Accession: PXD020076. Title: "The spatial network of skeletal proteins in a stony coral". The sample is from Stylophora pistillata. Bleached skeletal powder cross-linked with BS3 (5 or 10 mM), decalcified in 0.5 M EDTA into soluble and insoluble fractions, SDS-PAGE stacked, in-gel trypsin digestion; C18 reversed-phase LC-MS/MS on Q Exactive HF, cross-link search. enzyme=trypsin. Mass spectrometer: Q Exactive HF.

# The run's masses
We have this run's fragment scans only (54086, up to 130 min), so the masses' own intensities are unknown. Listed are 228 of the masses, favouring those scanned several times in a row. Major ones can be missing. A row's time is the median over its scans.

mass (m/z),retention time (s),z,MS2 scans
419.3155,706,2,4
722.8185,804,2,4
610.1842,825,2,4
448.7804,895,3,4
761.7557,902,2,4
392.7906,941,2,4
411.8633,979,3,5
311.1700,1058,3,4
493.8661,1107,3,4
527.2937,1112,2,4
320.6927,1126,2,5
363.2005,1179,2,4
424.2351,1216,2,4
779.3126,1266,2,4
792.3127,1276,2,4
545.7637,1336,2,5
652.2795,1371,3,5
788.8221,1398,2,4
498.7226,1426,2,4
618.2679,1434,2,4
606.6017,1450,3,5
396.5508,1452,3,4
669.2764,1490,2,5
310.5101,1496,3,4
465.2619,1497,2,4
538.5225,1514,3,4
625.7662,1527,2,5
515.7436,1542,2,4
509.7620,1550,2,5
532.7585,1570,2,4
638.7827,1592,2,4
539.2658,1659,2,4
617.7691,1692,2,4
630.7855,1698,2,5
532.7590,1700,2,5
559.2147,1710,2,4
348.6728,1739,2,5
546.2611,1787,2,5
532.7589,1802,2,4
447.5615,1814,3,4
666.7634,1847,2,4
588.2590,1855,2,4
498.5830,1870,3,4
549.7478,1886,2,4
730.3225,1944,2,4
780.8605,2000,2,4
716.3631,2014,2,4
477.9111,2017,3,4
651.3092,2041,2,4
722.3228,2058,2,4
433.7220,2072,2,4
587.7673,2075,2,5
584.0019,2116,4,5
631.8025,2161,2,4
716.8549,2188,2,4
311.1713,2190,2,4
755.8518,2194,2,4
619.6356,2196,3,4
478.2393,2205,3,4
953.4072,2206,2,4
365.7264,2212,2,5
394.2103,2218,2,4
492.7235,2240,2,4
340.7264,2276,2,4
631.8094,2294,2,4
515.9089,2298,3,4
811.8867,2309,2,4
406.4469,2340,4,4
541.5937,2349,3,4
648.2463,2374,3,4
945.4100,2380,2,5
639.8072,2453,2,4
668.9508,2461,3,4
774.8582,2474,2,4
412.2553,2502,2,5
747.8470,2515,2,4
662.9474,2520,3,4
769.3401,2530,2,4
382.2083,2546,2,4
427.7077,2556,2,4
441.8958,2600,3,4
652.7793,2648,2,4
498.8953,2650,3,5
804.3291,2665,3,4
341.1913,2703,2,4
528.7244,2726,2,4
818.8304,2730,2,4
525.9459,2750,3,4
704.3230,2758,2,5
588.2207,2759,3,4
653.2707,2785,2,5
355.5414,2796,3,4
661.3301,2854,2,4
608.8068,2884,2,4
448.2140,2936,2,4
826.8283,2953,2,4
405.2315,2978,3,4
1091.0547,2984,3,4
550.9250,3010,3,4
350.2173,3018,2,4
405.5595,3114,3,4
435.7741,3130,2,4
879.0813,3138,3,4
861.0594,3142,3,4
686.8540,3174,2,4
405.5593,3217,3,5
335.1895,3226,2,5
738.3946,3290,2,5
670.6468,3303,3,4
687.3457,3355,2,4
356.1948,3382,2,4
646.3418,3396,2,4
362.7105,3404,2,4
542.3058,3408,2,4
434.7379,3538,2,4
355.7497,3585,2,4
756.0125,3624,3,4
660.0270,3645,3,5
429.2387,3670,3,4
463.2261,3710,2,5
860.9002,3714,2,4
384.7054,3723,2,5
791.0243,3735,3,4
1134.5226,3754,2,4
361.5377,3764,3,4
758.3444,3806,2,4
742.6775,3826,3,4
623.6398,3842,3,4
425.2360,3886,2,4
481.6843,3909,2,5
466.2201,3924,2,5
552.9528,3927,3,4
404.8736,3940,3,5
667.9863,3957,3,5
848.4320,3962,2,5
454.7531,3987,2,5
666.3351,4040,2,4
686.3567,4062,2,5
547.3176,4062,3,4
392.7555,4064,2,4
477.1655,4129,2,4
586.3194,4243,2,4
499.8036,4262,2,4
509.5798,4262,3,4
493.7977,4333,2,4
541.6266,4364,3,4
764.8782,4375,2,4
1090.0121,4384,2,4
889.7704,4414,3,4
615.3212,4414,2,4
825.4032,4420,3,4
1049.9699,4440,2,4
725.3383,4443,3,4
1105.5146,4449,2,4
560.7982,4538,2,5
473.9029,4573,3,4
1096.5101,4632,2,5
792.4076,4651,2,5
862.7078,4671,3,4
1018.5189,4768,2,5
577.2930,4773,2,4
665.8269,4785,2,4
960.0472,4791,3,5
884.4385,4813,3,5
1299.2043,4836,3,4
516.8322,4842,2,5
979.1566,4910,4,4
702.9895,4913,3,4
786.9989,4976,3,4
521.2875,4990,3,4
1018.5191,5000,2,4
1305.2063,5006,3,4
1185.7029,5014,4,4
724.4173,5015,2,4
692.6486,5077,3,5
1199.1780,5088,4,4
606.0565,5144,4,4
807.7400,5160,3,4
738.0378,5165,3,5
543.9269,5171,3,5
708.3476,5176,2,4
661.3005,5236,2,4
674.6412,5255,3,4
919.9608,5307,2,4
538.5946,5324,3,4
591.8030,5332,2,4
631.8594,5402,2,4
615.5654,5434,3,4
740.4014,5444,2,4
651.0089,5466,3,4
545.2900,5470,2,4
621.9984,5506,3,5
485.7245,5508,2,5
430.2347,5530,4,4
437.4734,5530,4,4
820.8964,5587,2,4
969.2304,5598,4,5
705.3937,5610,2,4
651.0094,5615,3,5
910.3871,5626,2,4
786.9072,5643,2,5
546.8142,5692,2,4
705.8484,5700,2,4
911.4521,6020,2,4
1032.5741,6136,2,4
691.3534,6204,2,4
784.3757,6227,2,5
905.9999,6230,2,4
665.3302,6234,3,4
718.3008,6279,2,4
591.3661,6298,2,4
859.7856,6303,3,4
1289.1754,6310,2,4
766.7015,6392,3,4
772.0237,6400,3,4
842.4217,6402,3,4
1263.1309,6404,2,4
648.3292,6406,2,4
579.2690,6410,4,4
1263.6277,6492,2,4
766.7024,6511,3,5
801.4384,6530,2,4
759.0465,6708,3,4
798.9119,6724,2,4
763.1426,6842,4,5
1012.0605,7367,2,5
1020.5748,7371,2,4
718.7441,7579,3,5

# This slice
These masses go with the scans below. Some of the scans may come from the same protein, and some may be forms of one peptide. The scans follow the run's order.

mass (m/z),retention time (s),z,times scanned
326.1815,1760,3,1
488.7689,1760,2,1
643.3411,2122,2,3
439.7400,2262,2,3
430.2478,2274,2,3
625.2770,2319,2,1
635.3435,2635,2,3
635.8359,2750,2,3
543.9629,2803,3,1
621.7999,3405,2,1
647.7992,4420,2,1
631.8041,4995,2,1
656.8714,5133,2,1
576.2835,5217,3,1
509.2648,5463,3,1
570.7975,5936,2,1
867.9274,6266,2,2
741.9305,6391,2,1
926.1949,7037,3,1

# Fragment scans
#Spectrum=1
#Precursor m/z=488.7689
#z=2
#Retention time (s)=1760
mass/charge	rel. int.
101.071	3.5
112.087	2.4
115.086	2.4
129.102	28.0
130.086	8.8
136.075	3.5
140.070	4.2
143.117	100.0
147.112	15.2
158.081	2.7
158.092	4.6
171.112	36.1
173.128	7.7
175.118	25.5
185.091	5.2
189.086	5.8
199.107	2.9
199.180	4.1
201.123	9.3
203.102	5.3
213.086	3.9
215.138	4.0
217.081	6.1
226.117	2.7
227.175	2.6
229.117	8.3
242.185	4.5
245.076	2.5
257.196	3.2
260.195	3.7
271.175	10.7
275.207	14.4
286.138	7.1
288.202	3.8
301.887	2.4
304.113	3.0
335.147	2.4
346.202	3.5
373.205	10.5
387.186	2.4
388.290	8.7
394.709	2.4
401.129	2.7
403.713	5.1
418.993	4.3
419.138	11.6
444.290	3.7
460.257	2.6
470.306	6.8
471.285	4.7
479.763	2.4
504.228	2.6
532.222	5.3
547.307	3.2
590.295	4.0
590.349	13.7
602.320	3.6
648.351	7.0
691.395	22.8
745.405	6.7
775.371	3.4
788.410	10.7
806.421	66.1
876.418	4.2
Matched peaks:
  147.112 y1 +K
  275.207 y2 +K
  388.290 y3 +I
  590.349 y5 +SD
  691.395 y6 +T
  346.202 y6++
  806.421 y7 +D
  403.713 y7++
  460.257 y8++ +L
  171.112 b2 +GL
  286.138 b3 +D
  387.186 b4 +T
  129.102 y1-H2O
  130.086 y1-NH3
  257.196 y2-H2O
  788.410 y7-H2O
  394.709 y7-H2O++
  143.117 a2
  479.763 prec-H2O++
  189.086 internal TS
  201.123 internal LD-CO
  217.081 internal DT
  229.117 internal LD
  242.185 internal IK
  304.113 internal DTS
  419.138 internal DTSD
Top candidate: GLDTSDIKK
Probability correct: 0.99
Alternative assignments: -
Source protein: Otoancorin (Otoa, A0A2B4SUC9)

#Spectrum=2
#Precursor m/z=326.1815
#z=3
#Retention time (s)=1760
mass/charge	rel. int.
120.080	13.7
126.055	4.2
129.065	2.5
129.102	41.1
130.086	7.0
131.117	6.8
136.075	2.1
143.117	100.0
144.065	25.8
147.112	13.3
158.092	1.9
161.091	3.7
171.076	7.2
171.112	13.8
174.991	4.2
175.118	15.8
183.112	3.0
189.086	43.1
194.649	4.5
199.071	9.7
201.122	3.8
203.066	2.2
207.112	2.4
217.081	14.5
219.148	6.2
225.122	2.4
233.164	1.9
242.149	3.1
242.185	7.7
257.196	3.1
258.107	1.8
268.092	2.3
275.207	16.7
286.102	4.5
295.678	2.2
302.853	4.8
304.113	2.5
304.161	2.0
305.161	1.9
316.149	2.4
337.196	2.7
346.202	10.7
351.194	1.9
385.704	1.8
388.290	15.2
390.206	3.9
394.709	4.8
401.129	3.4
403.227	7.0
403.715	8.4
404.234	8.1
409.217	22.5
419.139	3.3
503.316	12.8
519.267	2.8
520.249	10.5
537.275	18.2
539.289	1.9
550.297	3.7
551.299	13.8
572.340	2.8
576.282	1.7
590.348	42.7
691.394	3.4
Same neutral mass as scan 1, in a different charge state and at about the same time. Shared peaks include scan 1's b2, y1, y2, y3, y5, y6, y6++ and y7++.
Matched peaks:
  147.112 y1 +K
  275.207 y2 +K
  388.290 y3 +I
  194.649 y3++
  503.316 y4 +D
  590.348 y5 +S
  295.678 y5++
  691.394 y6 +T
  346.202 y6++
  403.715 y7++ +D
  171.112 b2 +GL
  129.102 y1-H2O
  130.086 y1-NH3
  257.196 y2-H2O
  572.340 y5-H2O
  337.196 y6-H2O++
  394.709 y7-H2O++
  143.117 a2
  161.091 internal TS-CO
  171.076 internal TS-H2O
  189.086 internal TS
  199.071 internal DT-H2O
  203.066 internal SD
  217.081 internal DT
  242.185 internal IK
  286.102 internal DTS-H2O
  304.113 internal DTS
  316.149 internal SDI
  419.139 internal DTSD
Top candidate: GLDTSDIKK
Probability correct: 0.99
Alternative assignments: -
Source protein: Otoancorin (Otoa, A0A2B4SUC9)

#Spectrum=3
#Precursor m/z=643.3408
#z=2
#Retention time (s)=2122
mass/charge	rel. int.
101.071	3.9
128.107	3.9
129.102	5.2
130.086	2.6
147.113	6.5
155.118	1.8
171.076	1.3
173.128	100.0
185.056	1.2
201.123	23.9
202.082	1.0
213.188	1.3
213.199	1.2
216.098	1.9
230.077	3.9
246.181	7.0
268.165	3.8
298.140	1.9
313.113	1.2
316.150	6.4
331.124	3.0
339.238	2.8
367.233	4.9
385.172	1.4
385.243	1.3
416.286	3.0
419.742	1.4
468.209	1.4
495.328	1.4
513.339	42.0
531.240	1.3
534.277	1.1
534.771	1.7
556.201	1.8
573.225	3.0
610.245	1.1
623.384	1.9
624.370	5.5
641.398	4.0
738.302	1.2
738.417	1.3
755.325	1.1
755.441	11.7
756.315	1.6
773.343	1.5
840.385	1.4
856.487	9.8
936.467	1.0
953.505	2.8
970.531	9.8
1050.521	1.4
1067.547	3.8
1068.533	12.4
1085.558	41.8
Matched peaks:
  147.113 y1 +K
  856.487 y8
  970.531 y9 +N
  1085.558 y10 +D
  201.123 b2 +TV
  316.150 b3 +D
  129.102 y1-H2O
  130.086 y1-NH3
  953.505 y9-NH3
  1067.547 y10-H2O
  1068.533 y10-NH3
  534.277 y10-H2O++
  534.771 y10-NH3++
  298.140 b3-H2O
  173.128 a2
  171.076 internal P[+15.9949]G
  202.082 internal DN-CO
  230.077 internal DN
  101.071 immonium Q
Top candidate: TVDNANQP[+15.9949]GLLK
Probability correct: 0.35
Alternative assignments: something else 0.65
Source protein: CUB domain-containing protein (AWC38_SpisGene1633, A0A2B4SXD0), if the peptide is right

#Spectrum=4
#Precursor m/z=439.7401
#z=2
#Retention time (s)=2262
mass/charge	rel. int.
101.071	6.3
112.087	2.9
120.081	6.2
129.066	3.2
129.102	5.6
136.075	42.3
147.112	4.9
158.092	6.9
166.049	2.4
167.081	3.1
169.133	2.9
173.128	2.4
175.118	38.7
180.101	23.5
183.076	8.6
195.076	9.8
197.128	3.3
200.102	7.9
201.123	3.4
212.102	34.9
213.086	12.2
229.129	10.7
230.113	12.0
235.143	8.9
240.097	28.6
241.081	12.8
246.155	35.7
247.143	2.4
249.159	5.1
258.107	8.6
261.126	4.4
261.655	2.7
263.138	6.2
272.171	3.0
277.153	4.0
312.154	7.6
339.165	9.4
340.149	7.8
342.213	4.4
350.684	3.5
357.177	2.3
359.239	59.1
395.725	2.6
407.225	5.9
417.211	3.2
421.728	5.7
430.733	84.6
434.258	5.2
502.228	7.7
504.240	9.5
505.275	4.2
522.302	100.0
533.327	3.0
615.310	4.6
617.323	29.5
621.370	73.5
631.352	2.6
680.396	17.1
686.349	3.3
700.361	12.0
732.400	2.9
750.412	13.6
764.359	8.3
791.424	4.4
Matched peaks:
  175.118 y1 +R
  246.155 y2 +A
  359.239 y3 +L
  522.302 y4 +Y
  261.655 y4++
  621.370 y5 +V
  750.412 y6 +Q[+0.9840]
  258.107 b2 +QQ[+0.9840]
  357.177 b3 +V
  158.092 y1-NH3
  229.129 y2-NH3
  342.213 y3-NH3
  505.275 y4-NH3
  240.097 b2-H2O
  241.081 b2-NH3
  339.165 b3-H2O
  340.149 b3-NH3
  502.228 b4-H2O
  615.310 b5-H2O
  686.349 b6-H2O
  101.071 a1
  230.113 a2
  430.733 prec-H2O++
  235.143 internal VY-CO
  249.159 internal YL-CO
  263.138 internal VY
  277.153 internal YL
  112.087 immonium R-NH3
  136.075 immonium Y
Top candidate: QQ[+0.9840]VYLAR
Probability correct: 0.98
Alternative assignments: -
Source protein: Metalloendopeptidase (nas-15, A0A2B4REZ7)

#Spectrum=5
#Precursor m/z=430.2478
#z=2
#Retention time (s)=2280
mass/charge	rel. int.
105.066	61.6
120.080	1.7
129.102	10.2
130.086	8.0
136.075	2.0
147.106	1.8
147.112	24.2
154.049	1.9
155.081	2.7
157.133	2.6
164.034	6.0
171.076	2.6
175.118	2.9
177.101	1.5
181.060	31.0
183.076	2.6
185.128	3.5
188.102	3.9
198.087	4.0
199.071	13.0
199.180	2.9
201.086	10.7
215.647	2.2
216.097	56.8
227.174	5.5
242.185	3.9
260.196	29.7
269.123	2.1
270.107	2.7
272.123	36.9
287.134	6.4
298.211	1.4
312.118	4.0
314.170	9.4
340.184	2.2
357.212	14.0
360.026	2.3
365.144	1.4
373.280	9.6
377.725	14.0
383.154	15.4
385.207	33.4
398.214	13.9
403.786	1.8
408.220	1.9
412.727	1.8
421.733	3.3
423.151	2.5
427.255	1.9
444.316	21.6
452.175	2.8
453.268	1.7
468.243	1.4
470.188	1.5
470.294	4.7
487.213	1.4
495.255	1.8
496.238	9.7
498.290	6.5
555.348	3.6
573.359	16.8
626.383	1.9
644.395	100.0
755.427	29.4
Matched peaks:
  147.112 y1 +K
  260.196 y2 +I
  373.280 y3 +L
  444.316 y4 +A
  573.359 y5 +E
  644.395 y6 +A
  216.097 b2 +SQ
  287.134 b3 +A
  487.213 b5 +EA
  129.102 y1-H2O
  130.086 y1-NH3
  242.185 y2-H2O
  555.348 y5-H2O
  626.383 y6-H2O
  755.427 y7-NH3
  377.725 y7-H2O++
  198.087 b2-H2O
  199.071 b2-NH3
  269.123 b3-H2O
  270.107 b3-NH3
  470.188 b5-NH3
  188.102 a2
  421.733 prec-NH3++
  157.133 internal AL-CO
  183.076 internal AE-H2O
  185.128 internal AL
  199.180 internal LI-CO
  201.086 internal AE
  227.174 internal LI
  272.123 internal AEA
  298.211 internal ALI
  314.170 internal EAL
  385.207 internal AEAL
  427.255 internal EALI
Top candidate: SQAEALIK
Probability correct: 0.98
Alternative assignments: -
Source protein: Otoancorin (Otoa, A0A2B4SUC9)

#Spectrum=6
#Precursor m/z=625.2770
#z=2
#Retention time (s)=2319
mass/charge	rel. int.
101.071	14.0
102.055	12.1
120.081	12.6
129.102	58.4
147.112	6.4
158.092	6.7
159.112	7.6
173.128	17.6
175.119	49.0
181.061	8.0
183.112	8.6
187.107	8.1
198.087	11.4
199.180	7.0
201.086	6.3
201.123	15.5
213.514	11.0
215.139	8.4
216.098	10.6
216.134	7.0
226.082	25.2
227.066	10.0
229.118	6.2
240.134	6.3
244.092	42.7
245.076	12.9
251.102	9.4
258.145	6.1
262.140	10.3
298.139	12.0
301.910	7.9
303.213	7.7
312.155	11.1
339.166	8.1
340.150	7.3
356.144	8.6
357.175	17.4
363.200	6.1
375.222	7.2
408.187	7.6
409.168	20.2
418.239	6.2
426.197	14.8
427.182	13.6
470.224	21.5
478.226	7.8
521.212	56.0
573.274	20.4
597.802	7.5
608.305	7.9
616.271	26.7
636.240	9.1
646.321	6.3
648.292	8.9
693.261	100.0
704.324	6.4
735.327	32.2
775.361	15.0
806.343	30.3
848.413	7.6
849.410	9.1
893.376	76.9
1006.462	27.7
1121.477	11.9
Matched peaks:
  175.119 y1 +R
  521.212 y4 +GC[+57.0215]E
  636.240 y5 +D
  693.261 y6 +G
  806.343 y7 +I
  893.376 y8 +S
  1006.462 y9 +I
  1121.477 y10 +D
  244.092 b2 +QD
  357.175 b3 +I
  158.092 y1-NH3
  226.082 b2-H2O
  227.066 b2-NH3
  339.166 b3-H2O
  340.150 b3-NH3
  426.197 b4-H2O
  427.182 b4-NH3
  101.071 a1
  216.098 a2
  616.271 prec-H2O++
  173.128 internal IS-CO
  183.112 internal IS-H2O
  201.123 internal IS
  229.118 internal DI
  240.134 internal SIG-H2O
  258.145 internal SIG
  102.055 immonium E
Top candidate: QDISIGDGC[+57.0215]ER
Probability correct: 0.99
Alternative assignments: -
Source protein: Metalloendopeptidase (nas-4, A0A2B4SWZ4)

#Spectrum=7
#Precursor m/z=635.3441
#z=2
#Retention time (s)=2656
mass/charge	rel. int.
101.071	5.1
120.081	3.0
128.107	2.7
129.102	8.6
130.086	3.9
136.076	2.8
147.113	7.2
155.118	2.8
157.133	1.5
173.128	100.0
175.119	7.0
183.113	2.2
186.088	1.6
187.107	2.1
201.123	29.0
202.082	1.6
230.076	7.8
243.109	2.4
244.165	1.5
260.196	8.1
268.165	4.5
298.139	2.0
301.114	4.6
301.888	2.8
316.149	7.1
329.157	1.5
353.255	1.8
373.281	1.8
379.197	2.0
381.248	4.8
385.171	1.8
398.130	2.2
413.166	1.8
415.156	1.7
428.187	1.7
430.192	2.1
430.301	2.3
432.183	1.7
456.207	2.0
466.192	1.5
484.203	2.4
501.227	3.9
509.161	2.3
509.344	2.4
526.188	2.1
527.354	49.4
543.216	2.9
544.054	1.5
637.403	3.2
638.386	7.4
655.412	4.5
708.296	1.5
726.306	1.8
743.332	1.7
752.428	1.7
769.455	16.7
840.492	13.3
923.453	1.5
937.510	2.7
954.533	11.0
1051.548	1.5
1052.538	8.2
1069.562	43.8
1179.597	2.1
Matched peaks:
  147.113 y1 +K
  260.196 y2 +L
  373.281 y3 +L
  430.301 y4 +G
  527.354 y5 +P
  655.412 y6 +Q
  769.455 y7 +N
  840.492 y8 +A
  954.533 y9 +N
  1069.562 y10 +D
  201.123 b2 +TV
  316.149 b3 +D
  430.192 b4 +N
  501.227 b5 +A
  743.332 b7 +NQ
  129.102 y1-H2O
  130.086 y1-NH3
  638.386 y6-NH3
  752.428 y7-NH3
  937.510 y9-NH3
  1051.548 y10-H2O
  1052.538 y10-NH3
  183.113 b2-H2O
  298.139 b3-H2O
  413.166 b4-NH3
  484.203 b5-NH3
  726.306 b7-NH3
  173.128 a2
  186.088 internal NA
  202.082 internal DN-CO
  230.076 internal DN
  243.109 internal NQ
  268.165 internal PGL
  301.114 internal DNA
  381.248 internal PGLL
  415.156 internal DNAN
  428.187 internal NANQ
  101.071 immonium Q
Top candidate: TVDNANQPGLLK
Probability correct: 0.99
Alternative assignments: -
Source protein: CUB domain-containing protein (AWC38_SpisGene1633, A0A2B4SXD0)

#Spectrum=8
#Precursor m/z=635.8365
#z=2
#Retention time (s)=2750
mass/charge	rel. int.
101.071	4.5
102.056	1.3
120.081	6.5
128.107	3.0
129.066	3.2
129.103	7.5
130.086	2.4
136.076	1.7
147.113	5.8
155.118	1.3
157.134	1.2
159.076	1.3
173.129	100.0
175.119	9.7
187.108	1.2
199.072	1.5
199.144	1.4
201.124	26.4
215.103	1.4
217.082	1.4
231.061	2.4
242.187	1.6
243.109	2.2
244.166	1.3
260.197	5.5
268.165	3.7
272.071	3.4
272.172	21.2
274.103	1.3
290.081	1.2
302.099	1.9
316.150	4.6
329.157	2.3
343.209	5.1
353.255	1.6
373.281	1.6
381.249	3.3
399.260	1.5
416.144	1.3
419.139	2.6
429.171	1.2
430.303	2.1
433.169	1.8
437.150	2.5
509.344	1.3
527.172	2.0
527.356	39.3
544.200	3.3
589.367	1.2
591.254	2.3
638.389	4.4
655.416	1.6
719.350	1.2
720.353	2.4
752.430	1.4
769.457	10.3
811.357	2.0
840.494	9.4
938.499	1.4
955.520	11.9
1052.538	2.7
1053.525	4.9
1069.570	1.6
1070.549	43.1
Relative to scan 7, this peptide measures about 0.98 Da heavier. The peaks in common include scan 7's y1, y2, y3, y4, y5, y6, y7 and y8. Moved by the same mass: scan 7's y9 to 955.520, y10 to 1070.549.
Matched peaks:
  147.113 y1 +K
  260.197 y2 +L
  373.281 y3 +L
  430.303 y4 +G
  527.356 y5 +P
  655.416 y6 +Q
  769.457 y7 +N
  840.494 y8 +A
  955.520 y9 +N[+0.9840]
  1070.549 y10 +D
  201.124 b2 +TV
  316.150 b3 +D
  129.103 y1-H2O
  130.086 y1-NH3
  242.187 y2-H2O
  638.389 y6-NH3
  752.430 y7-NH3
  938.499 y9-NH3
  1052.538 y10-H2O
  1053.525 y10-NH3
  173.129 a2
  187.108 internal VD-CO
  215.103 internal VD
  231.061 internal DN[+0.9840]
  243.109 internal NQ
  268.165 internal PGL
  302.099 internal DN[+0.9840]A
  381.249 internal PGLL
  416.144 internal DN[+0.9840]AN
  429.171 internal N[+0.9840]ANQ
  101.071 immonium Q
Top candidate: TVDN[+0.9840]ANQPGLLK
Probability correct: 0.99
Alternative assignments: -
Source protein: CUB domain-containing protein (AWC38_SpisGene1633, A0A2B4SXD0)

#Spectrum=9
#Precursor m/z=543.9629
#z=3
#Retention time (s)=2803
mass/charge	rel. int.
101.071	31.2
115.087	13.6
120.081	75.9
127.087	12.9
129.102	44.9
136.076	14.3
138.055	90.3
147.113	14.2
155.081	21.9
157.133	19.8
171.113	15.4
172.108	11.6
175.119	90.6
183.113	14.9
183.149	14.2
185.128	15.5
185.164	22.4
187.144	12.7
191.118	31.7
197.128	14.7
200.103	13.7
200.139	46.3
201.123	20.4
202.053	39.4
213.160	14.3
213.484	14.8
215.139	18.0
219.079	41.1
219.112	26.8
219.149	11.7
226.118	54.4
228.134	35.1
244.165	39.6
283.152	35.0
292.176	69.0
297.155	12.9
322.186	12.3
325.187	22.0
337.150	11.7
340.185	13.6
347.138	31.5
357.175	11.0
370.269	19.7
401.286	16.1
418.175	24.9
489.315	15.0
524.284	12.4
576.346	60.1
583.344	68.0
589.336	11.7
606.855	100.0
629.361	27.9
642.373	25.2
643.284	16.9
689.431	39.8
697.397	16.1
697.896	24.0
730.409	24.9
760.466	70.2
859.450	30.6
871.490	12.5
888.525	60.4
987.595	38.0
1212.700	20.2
Matched peaks:
  175.119 y1 +R
  489.315 y4 +SVK
  576.346 y5 +S
  689.431 y6 +I
  760.466 y7 +A
  888.525 y8 +Q
  987.595 y9 +V
  1212.700 y11 +PQ
  606.855 y11++
  642.373 y12++ +A
  219.079 b2 +AM[+15.9949]
  347.138 b3 +Q
  418.175 b4 +A
  643.284 b6 +PQ
  871.490 y8-NH3
  697.397 y13-H2O++
  697.896 y13-NH3++
  155.081 b2-CH4SO
  297.155 internal QAP
  325.187 internal PQV
  524.284 internal PQVQA
  101.071 immonium Q
Top candidate: AM[+15.9949]QAPQVQAISSVKR
Probability correct: 0.99
Alternative assignments: -
Source protein: Otoancorin (Otoa, A0A2B4SUC9)

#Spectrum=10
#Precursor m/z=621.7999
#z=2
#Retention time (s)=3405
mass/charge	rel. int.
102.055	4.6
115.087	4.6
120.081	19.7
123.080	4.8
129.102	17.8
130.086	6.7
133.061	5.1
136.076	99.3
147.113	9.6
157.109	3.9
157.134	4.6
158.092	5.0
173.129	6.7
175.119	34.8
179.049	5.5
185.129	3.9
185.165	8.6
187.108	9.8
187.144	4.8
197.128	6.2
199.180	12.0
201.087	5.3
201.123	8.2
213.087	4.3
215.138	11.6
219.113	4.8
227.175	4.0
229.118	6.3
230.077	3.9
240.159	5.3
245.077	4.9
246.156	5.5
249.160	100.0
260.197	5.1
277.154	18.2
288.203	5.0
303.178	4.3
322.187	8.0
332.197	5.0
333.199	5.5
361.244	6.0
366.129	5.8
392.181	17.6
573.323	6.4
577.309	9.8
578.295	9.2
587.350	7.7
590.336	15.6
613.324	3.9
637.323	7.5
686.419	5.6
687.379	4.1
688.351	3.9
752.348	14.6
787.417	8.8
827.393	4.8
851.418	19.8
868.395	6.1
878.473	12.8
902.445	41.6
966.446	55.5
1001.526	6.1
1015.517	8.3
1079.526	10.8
Matched peaks:
  147.113 y1 +K
  260.197 y2 +L
  361.244 y3 +T
  637.323 y5 +M[+15.9949]E
  752.348 y6 +D
  851.418 y7 +V
  966.446 y8 +D
  1079.526 y9 +L
  277.154 b2 +YL
  392.181 b3 +D
  129.102 y1-H2O
  130.086 y1-NH3
  573.323 y5-CH4SO
  688.351 y6-CH4SO
  787.417 y7-CH4SO
  902.445 y8-CH4SO
  249.160 a2
  187.144 internal TL-CO
  197.128 internal TL-H2O
  201.123 internal LD-CO
  215.138 internal TL
  229.118 internal LD
  102.055 immonium E
  136.076 immonium Y
Top candidate: YLDVDM[+15.9949]ETLK
Probability correct: 0.99
Alternative assignments: -
Source protein: Otoancorin (Otoa, A0A2B4SUC9)

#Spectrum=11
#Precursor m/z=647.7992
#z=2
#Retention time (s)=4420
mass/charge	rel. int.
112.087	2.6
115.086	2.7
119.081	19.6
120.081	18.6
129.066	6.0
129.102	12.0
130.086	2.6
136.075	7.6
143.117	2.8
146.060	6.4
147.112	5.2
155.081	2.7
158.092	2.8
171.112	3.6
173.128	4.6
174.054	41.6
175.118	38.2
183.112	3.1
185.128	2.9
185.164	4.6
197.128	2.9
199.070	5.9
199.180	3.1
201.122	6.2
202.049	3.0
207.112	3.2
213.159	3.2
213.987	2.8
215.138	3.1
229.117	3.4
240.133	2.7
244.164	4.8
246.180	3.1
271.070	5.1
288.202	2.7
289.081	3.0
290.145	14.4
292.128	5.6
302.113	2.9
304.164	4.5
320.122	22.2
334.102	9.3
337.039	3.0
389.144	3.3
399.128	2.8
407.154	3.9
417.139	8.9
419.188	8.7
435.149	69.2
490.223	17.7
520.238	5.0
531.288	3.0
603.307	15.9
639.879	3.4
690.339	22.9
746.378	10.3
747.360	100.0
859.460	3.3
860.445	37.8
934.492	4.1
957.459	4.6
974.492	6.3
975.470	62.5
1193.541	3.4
Matched peaks:
  175.118 y1 +R
  290.145 y2 +D
  419.188 y3 +E
  490.223 y4 +A
  603.307 y5 +L
  690.339 y6 +S
  747.360 y7 +G
  860.445 y8 +L
  975.470 y9 +D
  1193.541 y10 +W[+31.9898]
  320.122 b2 +TW[+31.9898]
  435.149 b3 +D
  158.092 y1-NH3
  957.459 y9-H2O
  302.113 b2-H2O
  417.139 b3-H2O
  292.128 a2
  407.154 a3
  143.117 internal LG-CO
  171.112 internal LG
  173.128 internal SL-CO
  183.112 internal SL-H2O
  185.128 internal LA
  201.122 internal SL
  229.117 internal DL
  334.102 internal W[+31.9898]D
  112.087 immonium R-NH3
Top candidate: TW[+31.9898]DLGSLAEDR
Probability correct: 0.90
Alternative assignments: -
Source protein: CUB domain-containing protein (AWC38_SpisGene1633, A0A2B4SXD0)

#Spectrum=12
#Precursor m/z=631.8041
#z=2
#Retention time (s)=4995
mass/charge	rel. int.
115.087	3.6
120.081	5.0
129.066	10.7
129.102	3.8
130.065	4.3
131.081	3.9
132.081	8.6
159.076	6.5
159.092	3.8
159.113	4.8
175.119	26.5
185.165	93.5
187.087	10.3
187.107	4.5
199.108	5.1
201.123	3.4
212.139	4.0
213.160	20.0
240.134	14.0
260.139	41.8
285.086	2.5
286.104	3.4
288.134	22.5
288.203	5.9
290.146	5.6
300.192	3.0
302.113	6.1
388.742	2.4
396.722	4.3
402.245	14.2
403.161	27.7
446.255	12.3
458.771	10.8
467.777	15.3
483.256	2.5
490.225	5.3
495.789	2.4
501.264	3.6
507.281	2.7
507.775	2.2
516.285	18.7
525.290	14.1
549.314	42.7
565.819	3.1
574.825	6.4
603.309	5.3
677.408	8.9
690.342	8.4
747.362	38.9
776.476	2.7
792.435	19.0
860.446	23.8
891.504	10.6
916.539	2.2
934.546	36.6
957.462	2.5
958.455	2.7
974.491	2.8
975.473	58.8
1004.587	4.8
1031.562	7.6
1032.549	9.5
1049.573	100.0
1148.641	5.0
Compared with scan 11, the neutral mass is about 31.99 Da lighter. Shared peaks include that scan's y1, y2, y4, y5, y6, y7, y8 and y9. Moved by the same mass: that scan's b2 to 288.134, b3 to 403.161.
Matched peaks:
  175.119 y1 +R
  290.146 y2 +D
  490.225 y4 +AE
  603.309 y5 +L
  690.342 y6 +S
  747.362 y7 +G
  860.446 y8 +L
  975.473 y9 +D
  288.134 b2 +TW
  403.161 b3 +D
  957.462 y9-H2O
  958.455 y9-NH3
  260.139 a2
  159.092 immonium W
Top candidate: TWDLGSLAEDR
Probability correct: 0.99
Alternative assignments: -
Source protein: CUB domain-containing protein (AWC38_SpisGene1633, A0A2B4SXD0)

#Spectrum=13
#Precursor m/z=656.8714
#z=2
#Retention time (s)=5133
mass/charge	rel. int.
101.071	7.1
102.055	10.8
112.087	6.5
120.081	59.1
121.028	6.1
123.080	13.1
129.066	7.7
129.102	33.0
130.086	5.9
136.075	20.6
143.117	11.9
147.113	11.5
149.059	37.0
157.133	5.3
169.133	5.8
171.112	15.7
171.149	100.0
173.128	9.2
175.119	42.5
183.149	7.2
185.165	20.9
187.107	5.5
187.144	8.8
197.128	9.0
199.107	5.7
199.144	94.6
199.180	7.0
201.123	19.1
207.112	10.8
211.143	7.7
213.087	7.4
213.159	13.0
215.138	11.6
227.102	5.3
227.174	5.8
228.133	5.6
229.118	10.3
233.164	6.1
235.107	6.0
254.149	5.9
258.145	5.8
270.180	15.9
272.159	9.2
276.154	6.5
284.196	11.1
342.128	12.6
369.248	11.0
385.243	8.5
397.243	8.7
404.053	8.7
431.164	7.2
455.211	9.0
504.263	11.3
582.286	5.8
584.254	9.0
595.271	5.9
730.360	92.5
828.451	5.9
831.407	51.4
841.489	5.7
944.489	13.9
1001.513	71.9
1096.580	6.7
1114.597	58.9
Matched peaks:
  147.113 y1 +K
  276.154 y2 +E
  504.263 y4 +DL
  730.360 y6 +PQ[+0.9840]
  831.407 y7 +T
  944.489 y8 +L
  1001.513 y9 +G
  1114.597 y10 +L
  199.144 b2 +VV
  369.248 b4 +LG
  129.102 y1-H2O
  130.086 y1-NH3
  258.145 y2-H2O
  1096.580 y10-H2O
  171.149 a2
  143.117 internal LG-CO
  171.112 internal LG
  185.165 internal VL-CO
  187.144 internal LT-CO
  197.128 internal LT-H2O
  199.107 internal TP
  201.123 internal DL-CO
  213.159 internal VL
  215.138 internal LT
  227.102 internal PQ[+0.9840]
  229.118 internal DL
  254.149 internal GLT-H2O
  270.180 internal VLG
  272.159 internal GLT
  284.196 internal LGL
  342.128 internal PQ[+0.9840]D
  385.243 internal LGLT
  455.211 internal PQ[+0.9840]DL
  584.254 internal PQ[+0.9840]DLE
  102.055 immonium E
Top candidate: VVLGLTPQ[+0.9840]DLEK
Probability correct: 0.98
Alternative assignments: -
Source protein: Otoancorin (Otoa, A0A2B4SUC9)

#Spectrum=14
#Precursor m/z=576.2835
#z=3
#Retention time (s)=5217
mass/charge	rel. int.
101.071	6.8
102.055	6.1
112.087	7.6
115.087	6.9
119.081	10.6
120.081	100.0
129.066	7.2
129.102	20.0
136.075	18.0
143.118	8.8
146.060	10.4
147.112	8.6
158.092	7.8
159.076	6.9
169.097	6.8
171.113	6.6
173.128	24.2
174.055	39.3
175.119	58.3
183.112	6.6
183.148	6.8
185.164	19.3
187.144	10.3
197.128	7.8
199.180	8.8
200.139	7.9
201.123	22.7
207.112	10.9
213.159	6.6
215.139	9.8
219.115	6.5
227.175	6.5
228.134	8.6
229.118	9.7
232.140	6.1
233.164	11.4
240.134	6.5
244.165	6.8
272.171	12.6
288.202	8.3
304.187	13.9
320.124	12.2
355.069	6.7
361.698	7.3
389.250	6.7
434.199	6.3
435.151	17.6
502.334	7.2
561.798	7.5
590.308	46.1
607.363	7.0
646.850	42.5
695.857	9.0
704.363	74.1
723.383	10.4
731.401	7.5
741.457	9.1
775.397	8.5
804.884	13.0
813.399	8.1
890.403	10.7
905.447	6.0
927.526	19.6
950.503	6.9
Relative to scan 11, this peptide measures about 432.24 Da heavier. Shared peaks include scan 11's b2, b3 and y1.
Matched peaks:
  175.119 y1 +R
  288.202 y2 +L
  607.363 y4 +RY
  304.187 y4++
  361.698 y5++ +D
  561.798 y9++
  590.308 y10++ +G
  646.850 y11++ +L
  704.363 y12++ +D
  813.399 y13++ +W[+31.9898]
  320.124 b2 +TW[+31.9898]
  435.151 b3 +D
  158.092 y1-NH3
  905.447 y7-NH3
  804.884 y13-NH3++
  102.055 immonium E
  112.087 immonium R-NH3
  136.075 immonium Y
Top candidate: TW[+31.9898]DLGSLAEDRYLR
Probability correct: 0.90
Alternative assignments: -
Source protein: CUB domain-containing protein (AWC38_SpisGene1633, A0A2B4SXD0)

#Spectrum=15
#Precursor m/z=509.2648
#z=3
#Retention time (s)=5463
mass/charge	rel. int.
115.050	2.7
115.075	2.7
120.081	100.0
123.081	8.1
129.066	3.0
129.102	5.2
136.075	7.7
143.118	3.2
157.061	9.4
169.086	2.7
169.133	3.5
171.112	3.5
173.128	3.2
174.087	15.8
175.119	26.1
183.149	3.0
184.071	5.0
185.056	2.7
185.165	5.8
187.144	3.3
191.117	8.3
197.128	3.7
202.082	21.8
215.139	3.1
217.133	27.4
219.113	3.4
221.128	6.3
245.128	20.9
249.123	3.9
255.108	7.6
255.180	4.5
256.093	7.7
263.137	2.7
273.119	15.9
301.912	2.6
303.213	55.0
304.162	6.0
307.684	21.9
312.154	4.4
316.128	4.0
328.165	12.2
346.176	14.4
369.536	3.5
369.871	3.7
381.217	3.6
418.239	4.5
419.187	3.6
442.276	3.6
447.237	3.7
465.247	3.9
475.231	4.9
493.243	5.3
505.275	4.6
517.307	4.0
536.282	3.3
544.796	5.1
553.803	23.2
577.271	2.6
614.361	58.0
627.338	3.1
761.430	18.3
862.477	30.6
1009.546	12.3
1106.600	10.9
Matched peaks:
  175.119 y1 +R
  303.213 y2 +K
  418.239 y3 +D
  517.307 y4 +V
  614.361 y5 +P
  307.684 y5++
  761.430 y6 +F
  381.217 y6++
  862.477 y7 +T
  1009.546 y8 +F
  505.275 y8++
  1106.600 y9 +P
  553.803 y9++
  627.338 y10++ +F
  202.082 b2 +NS
  273.119 b3 +A
  544.796 y9-H2O++
  184.071 b2-H2O
  185.056 b2-NH3
  255.108 b3-H2O
  256.093 b3-NH3
  174.087 a2
  169.133 internal PV-CO
  191.117 internal AF-CO
  197.128 internal PV
  217.133 internal FP-CO
  219.113 internal AF
  221.128 internal FT-CO
  245.128 internal FP
  249.123 internal FT
  312.154 internal PVD
  328.165 internal PFT-H2O
  346.176 internal PFT
  493.243 internal FPFT
  120.081 immonium F
Top candidate: NSAFPFTFPVDKR
Probability correct: 0.75
Alternative assignments: something else 0.25

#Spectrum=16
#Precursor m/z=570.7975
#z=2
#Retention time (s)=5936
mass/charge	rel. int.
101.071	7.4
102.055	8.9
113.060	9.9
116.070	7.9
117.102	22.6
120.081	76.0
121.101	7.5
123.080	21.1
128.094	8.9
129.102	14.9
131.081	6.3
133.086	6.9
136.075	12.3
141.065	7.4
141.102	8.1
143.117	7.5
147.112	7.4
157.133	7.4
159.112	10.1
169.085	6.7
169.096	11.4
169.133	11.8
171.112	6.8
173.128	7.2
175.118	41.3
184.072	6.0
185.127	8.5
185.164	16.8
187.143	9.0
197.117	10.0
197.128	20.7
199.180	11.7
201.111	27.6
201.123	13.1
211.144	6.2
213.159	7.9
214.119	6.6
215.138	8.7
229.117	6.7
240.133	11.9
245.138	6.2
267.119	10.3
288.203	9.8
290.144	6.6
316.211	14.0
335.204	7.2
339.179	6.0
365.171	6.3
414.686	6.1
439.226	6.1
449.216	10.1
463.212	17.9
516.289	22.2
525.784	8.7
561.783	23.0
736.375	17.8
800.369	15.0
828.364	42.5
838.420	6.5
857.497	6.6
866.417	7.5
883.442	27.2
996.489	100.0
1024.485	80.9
Matched peaks: none made
Top candidate: no confident match

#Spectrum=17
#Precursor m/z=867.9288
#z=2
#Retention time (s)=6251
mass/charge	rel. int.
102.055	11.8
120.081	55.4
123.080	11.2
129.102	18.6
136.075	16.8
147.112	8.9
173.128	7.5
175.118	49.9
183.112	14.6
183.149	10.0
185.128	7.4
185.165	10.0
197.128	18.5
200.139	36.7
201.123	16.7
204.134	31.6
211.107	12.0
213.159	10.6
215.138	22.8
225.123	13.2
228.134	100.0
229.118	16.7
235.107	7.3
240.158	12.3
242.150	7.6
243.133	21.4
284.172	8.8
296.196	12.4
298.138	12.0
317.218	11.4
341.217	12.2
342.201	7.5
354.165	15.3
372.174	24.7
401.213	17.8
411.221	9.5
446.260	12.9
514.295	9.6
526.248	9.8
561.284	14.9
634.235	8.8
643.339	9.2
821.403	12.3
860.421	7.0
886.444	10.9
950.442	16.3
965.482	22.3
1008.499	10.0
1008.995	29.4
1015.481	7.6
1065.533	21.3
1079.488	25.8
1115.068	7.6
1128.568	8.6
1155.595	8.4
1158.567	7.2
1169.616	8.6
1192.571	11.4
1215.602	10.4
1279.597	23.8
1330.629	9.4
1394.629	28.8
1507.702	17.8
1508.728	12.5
Matched peaks:
  147.112 y1 +K
  204.134 y2 +G
  317.218 y3 +L
  446.260 y4 +E
  561.284 y5 +D
  821.403 y7 +M[+15.9949]L
  950.442 y8 +E
  1079.488 y9 +E
  1192.571 y10 +L
  1279.597 y11 +S
  1394.629 y12 +D
  1507.702 y13 +L
  228.134 b2 +IN
  341.217 b3 +L
  129.102 y1-H2O
  886.444 y8-CH4SO
  1128.568 y10-CH4SO
  1215.602 y11-CH4SO
  1330.629 y12-CH4SO
  211.107 b2-NH3
  526.248 b5-NH3
  200.139 a2
  354.165 internal LEE-H2O
  372.174 internal LEE
  102.055 immonium E
Top candidate: INLDSLEEM[+15.9949]LDELGK
Probability correct: 0.99
Alternative assignments: -
Source protein: Otoancorin (Otoa, A0A2B4SUC9)

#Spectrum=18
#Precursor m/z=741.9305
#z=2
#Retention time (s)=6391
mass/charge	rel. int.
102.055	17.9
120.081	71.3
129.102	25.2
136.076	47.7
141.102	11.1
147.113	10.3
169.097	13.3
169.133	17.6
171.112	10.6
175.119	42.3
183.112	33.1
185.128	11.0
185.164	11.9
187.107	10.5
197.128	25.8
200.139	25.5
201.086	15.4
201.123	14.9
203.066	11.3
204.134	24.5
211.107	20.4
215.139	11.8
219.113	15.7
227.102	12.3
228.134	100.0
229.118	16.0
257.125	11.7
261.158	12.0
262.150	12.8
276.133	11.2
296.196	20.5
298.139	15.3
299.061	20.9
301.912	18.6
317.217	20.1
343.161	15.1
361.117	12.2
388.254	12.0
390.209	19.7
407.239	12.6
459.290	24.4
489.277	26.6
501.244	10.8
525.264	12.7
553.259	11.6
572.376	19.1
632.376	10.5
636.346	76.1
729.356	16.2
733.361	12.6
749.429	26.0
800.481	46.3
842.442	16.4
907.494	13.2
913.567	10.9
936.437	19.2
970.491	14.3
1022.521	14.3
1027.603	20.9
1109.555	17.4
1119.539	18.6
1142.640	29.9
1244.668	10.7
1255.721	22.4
Matched peaks:
  147.113 y1 +K
  204.134 y2 +G
  317.217 y3 +L
  388.254 y4 +A
  459.290 y5 +A
  572.376 y6 +I
  800.481 y8 +DI
  913.567 y9 +I
  1027.603 y10 +N
  1142.640 y11 +D
  1255.721 y12 +L
  228.134 b2 +LN
  129.102 y1-H2O
  187.107 y2-NH3
  211.107 b2-NH3
  553.259 b5-NH3
  200.139 a2
  343.161 internal NLD
Top candidate: LNLDNIDIIAALGK
Probability correct: 0.99
Alternative assignments: -
Source protein: Otoancorin (Otoa, A0A2B4SUC9)

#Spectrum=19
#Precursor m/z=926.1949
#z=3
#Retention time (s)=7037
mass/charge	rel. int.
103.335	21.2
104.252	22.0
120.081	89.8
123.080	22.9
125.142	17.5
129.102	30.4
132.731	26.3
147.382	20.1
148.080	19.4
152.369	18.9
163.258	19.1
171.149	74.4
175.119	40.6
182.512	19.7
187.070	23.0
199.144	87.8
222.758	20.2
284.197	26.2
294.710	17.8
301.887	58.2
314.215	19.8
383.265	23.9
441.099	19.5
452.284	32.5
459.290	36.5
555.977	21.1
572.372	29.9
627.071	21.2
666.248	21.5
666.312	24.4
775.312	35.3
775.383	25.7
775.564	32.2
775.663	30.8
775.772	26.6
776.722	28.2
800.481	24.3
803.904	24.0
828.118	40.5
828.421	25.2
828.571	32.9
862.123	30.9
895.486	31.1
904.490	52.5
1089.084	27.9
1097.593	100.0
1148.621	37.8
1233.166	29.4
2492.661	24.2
Matched peaks:
  459.290 y5
  572.372 y6 +I
  800.481 y8 +DI
  1097.593 y20++
  1233.166 y23++ +GLT
  199.144 b2 +VV
  129.102 y1-H2O
  1089.084 y20-NH3++
  1148.621 b11-NH3
  171.149 a2
  284.197 internal LGL
  383.265 internal VLGL
Top candidate: VVLGLTPQDLEKLN[+0.9840]LDNIDIIAALGK
Probability correct: 0.30
Alternative assignments: VVLGLTPQDLEKLNLDN[+0.9840]IDIIAALGK 0.20; VVLGLTPQ[+0.9840]DLEKLNLDNIDIIAALGK 0.05; something else 0.45
Source protein: Otoancorin (Otoa, A0A2B4SUC9), if the peptide is right

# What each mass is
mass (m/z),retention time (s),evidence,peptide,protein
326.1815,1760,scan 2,GLDTSDIKK,Otoa
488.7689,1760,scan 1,GLDTSDIKK,Otoa
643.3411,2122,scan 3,TVDNANQP[+15.9949]GLLK (only a guess),"CUB domain-containing protein (A0A2B4SXD0), if the peptide is right"
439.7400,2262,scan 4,QQ[+0.9840]VYLAR,nas-15
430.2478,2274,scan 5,SQAEALIK,Otoa
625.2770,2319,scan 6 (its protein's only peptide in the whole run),QDISIGDGC[+57.0215]ER,nas-4 (rests on one peptide)
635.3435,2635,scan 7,TVDNANQPGLLK,CUB domain-containing protein (A0A2B4SXD0)
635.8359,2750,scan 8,TVDN[+0.9840]ANQPGLLK,CUB domain-containing protein (A0A2B4SXD0)
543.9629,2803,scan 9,AM[+15.9949]QAPQVQAISSVKR,Otoa
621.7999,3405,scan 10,YLDVDM[+15.9949]ETLK,Otoa
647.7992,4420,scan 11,TW[+31.9898]DLGSLAEDR,CUB domain-containing protein (A0A2B4SXD0)
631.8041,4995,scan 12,TWDLGSLAEDR,CUB domain-containing protein (A0A2B4SXD0)
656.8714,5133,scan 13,VVLGLTPQ[+0.9840]DLEK,Otoa
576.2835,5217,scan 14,TW[+31.9898]DLGSLAEDRYLR,CUB domain-containing protein (A0A2B4SXD0)
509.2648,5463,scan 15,NSAFPFTFPVDKR (uncertain),-
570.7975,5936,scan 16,unknown,-
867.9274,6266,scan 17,INLDSLEEM[+15.9949]LDELGK,Otoa
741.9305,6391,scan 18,LNLDNIDIIAALGK,Otoa
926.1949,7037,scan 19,VVLGLTPQDLEKLN[+0.9840]LDNIDIIAALGK (only a guess),"Otoa, if the peptide is right"

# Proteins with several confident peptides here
- Scans 1, 2, 5, 9, 10, 13, 17 and 18: 7 peptides of Otoancorin (Otoa, A0A2B4SUC9). These scans cover residues 802-816, 822-829, 857-865, 881-890, 919-944 and 1086-1100 of its 1163 residues. Scan 19 may belong here too.
- Scans 7, 8, 11, 12 and 14: 3 peptides of CUB domain-containing protein (AWC38_SpisGene1633, A0A2B4SXD0). These scans cover residues 28-39 and 166-179 of its 330 residues. Scan 3 may belong here too.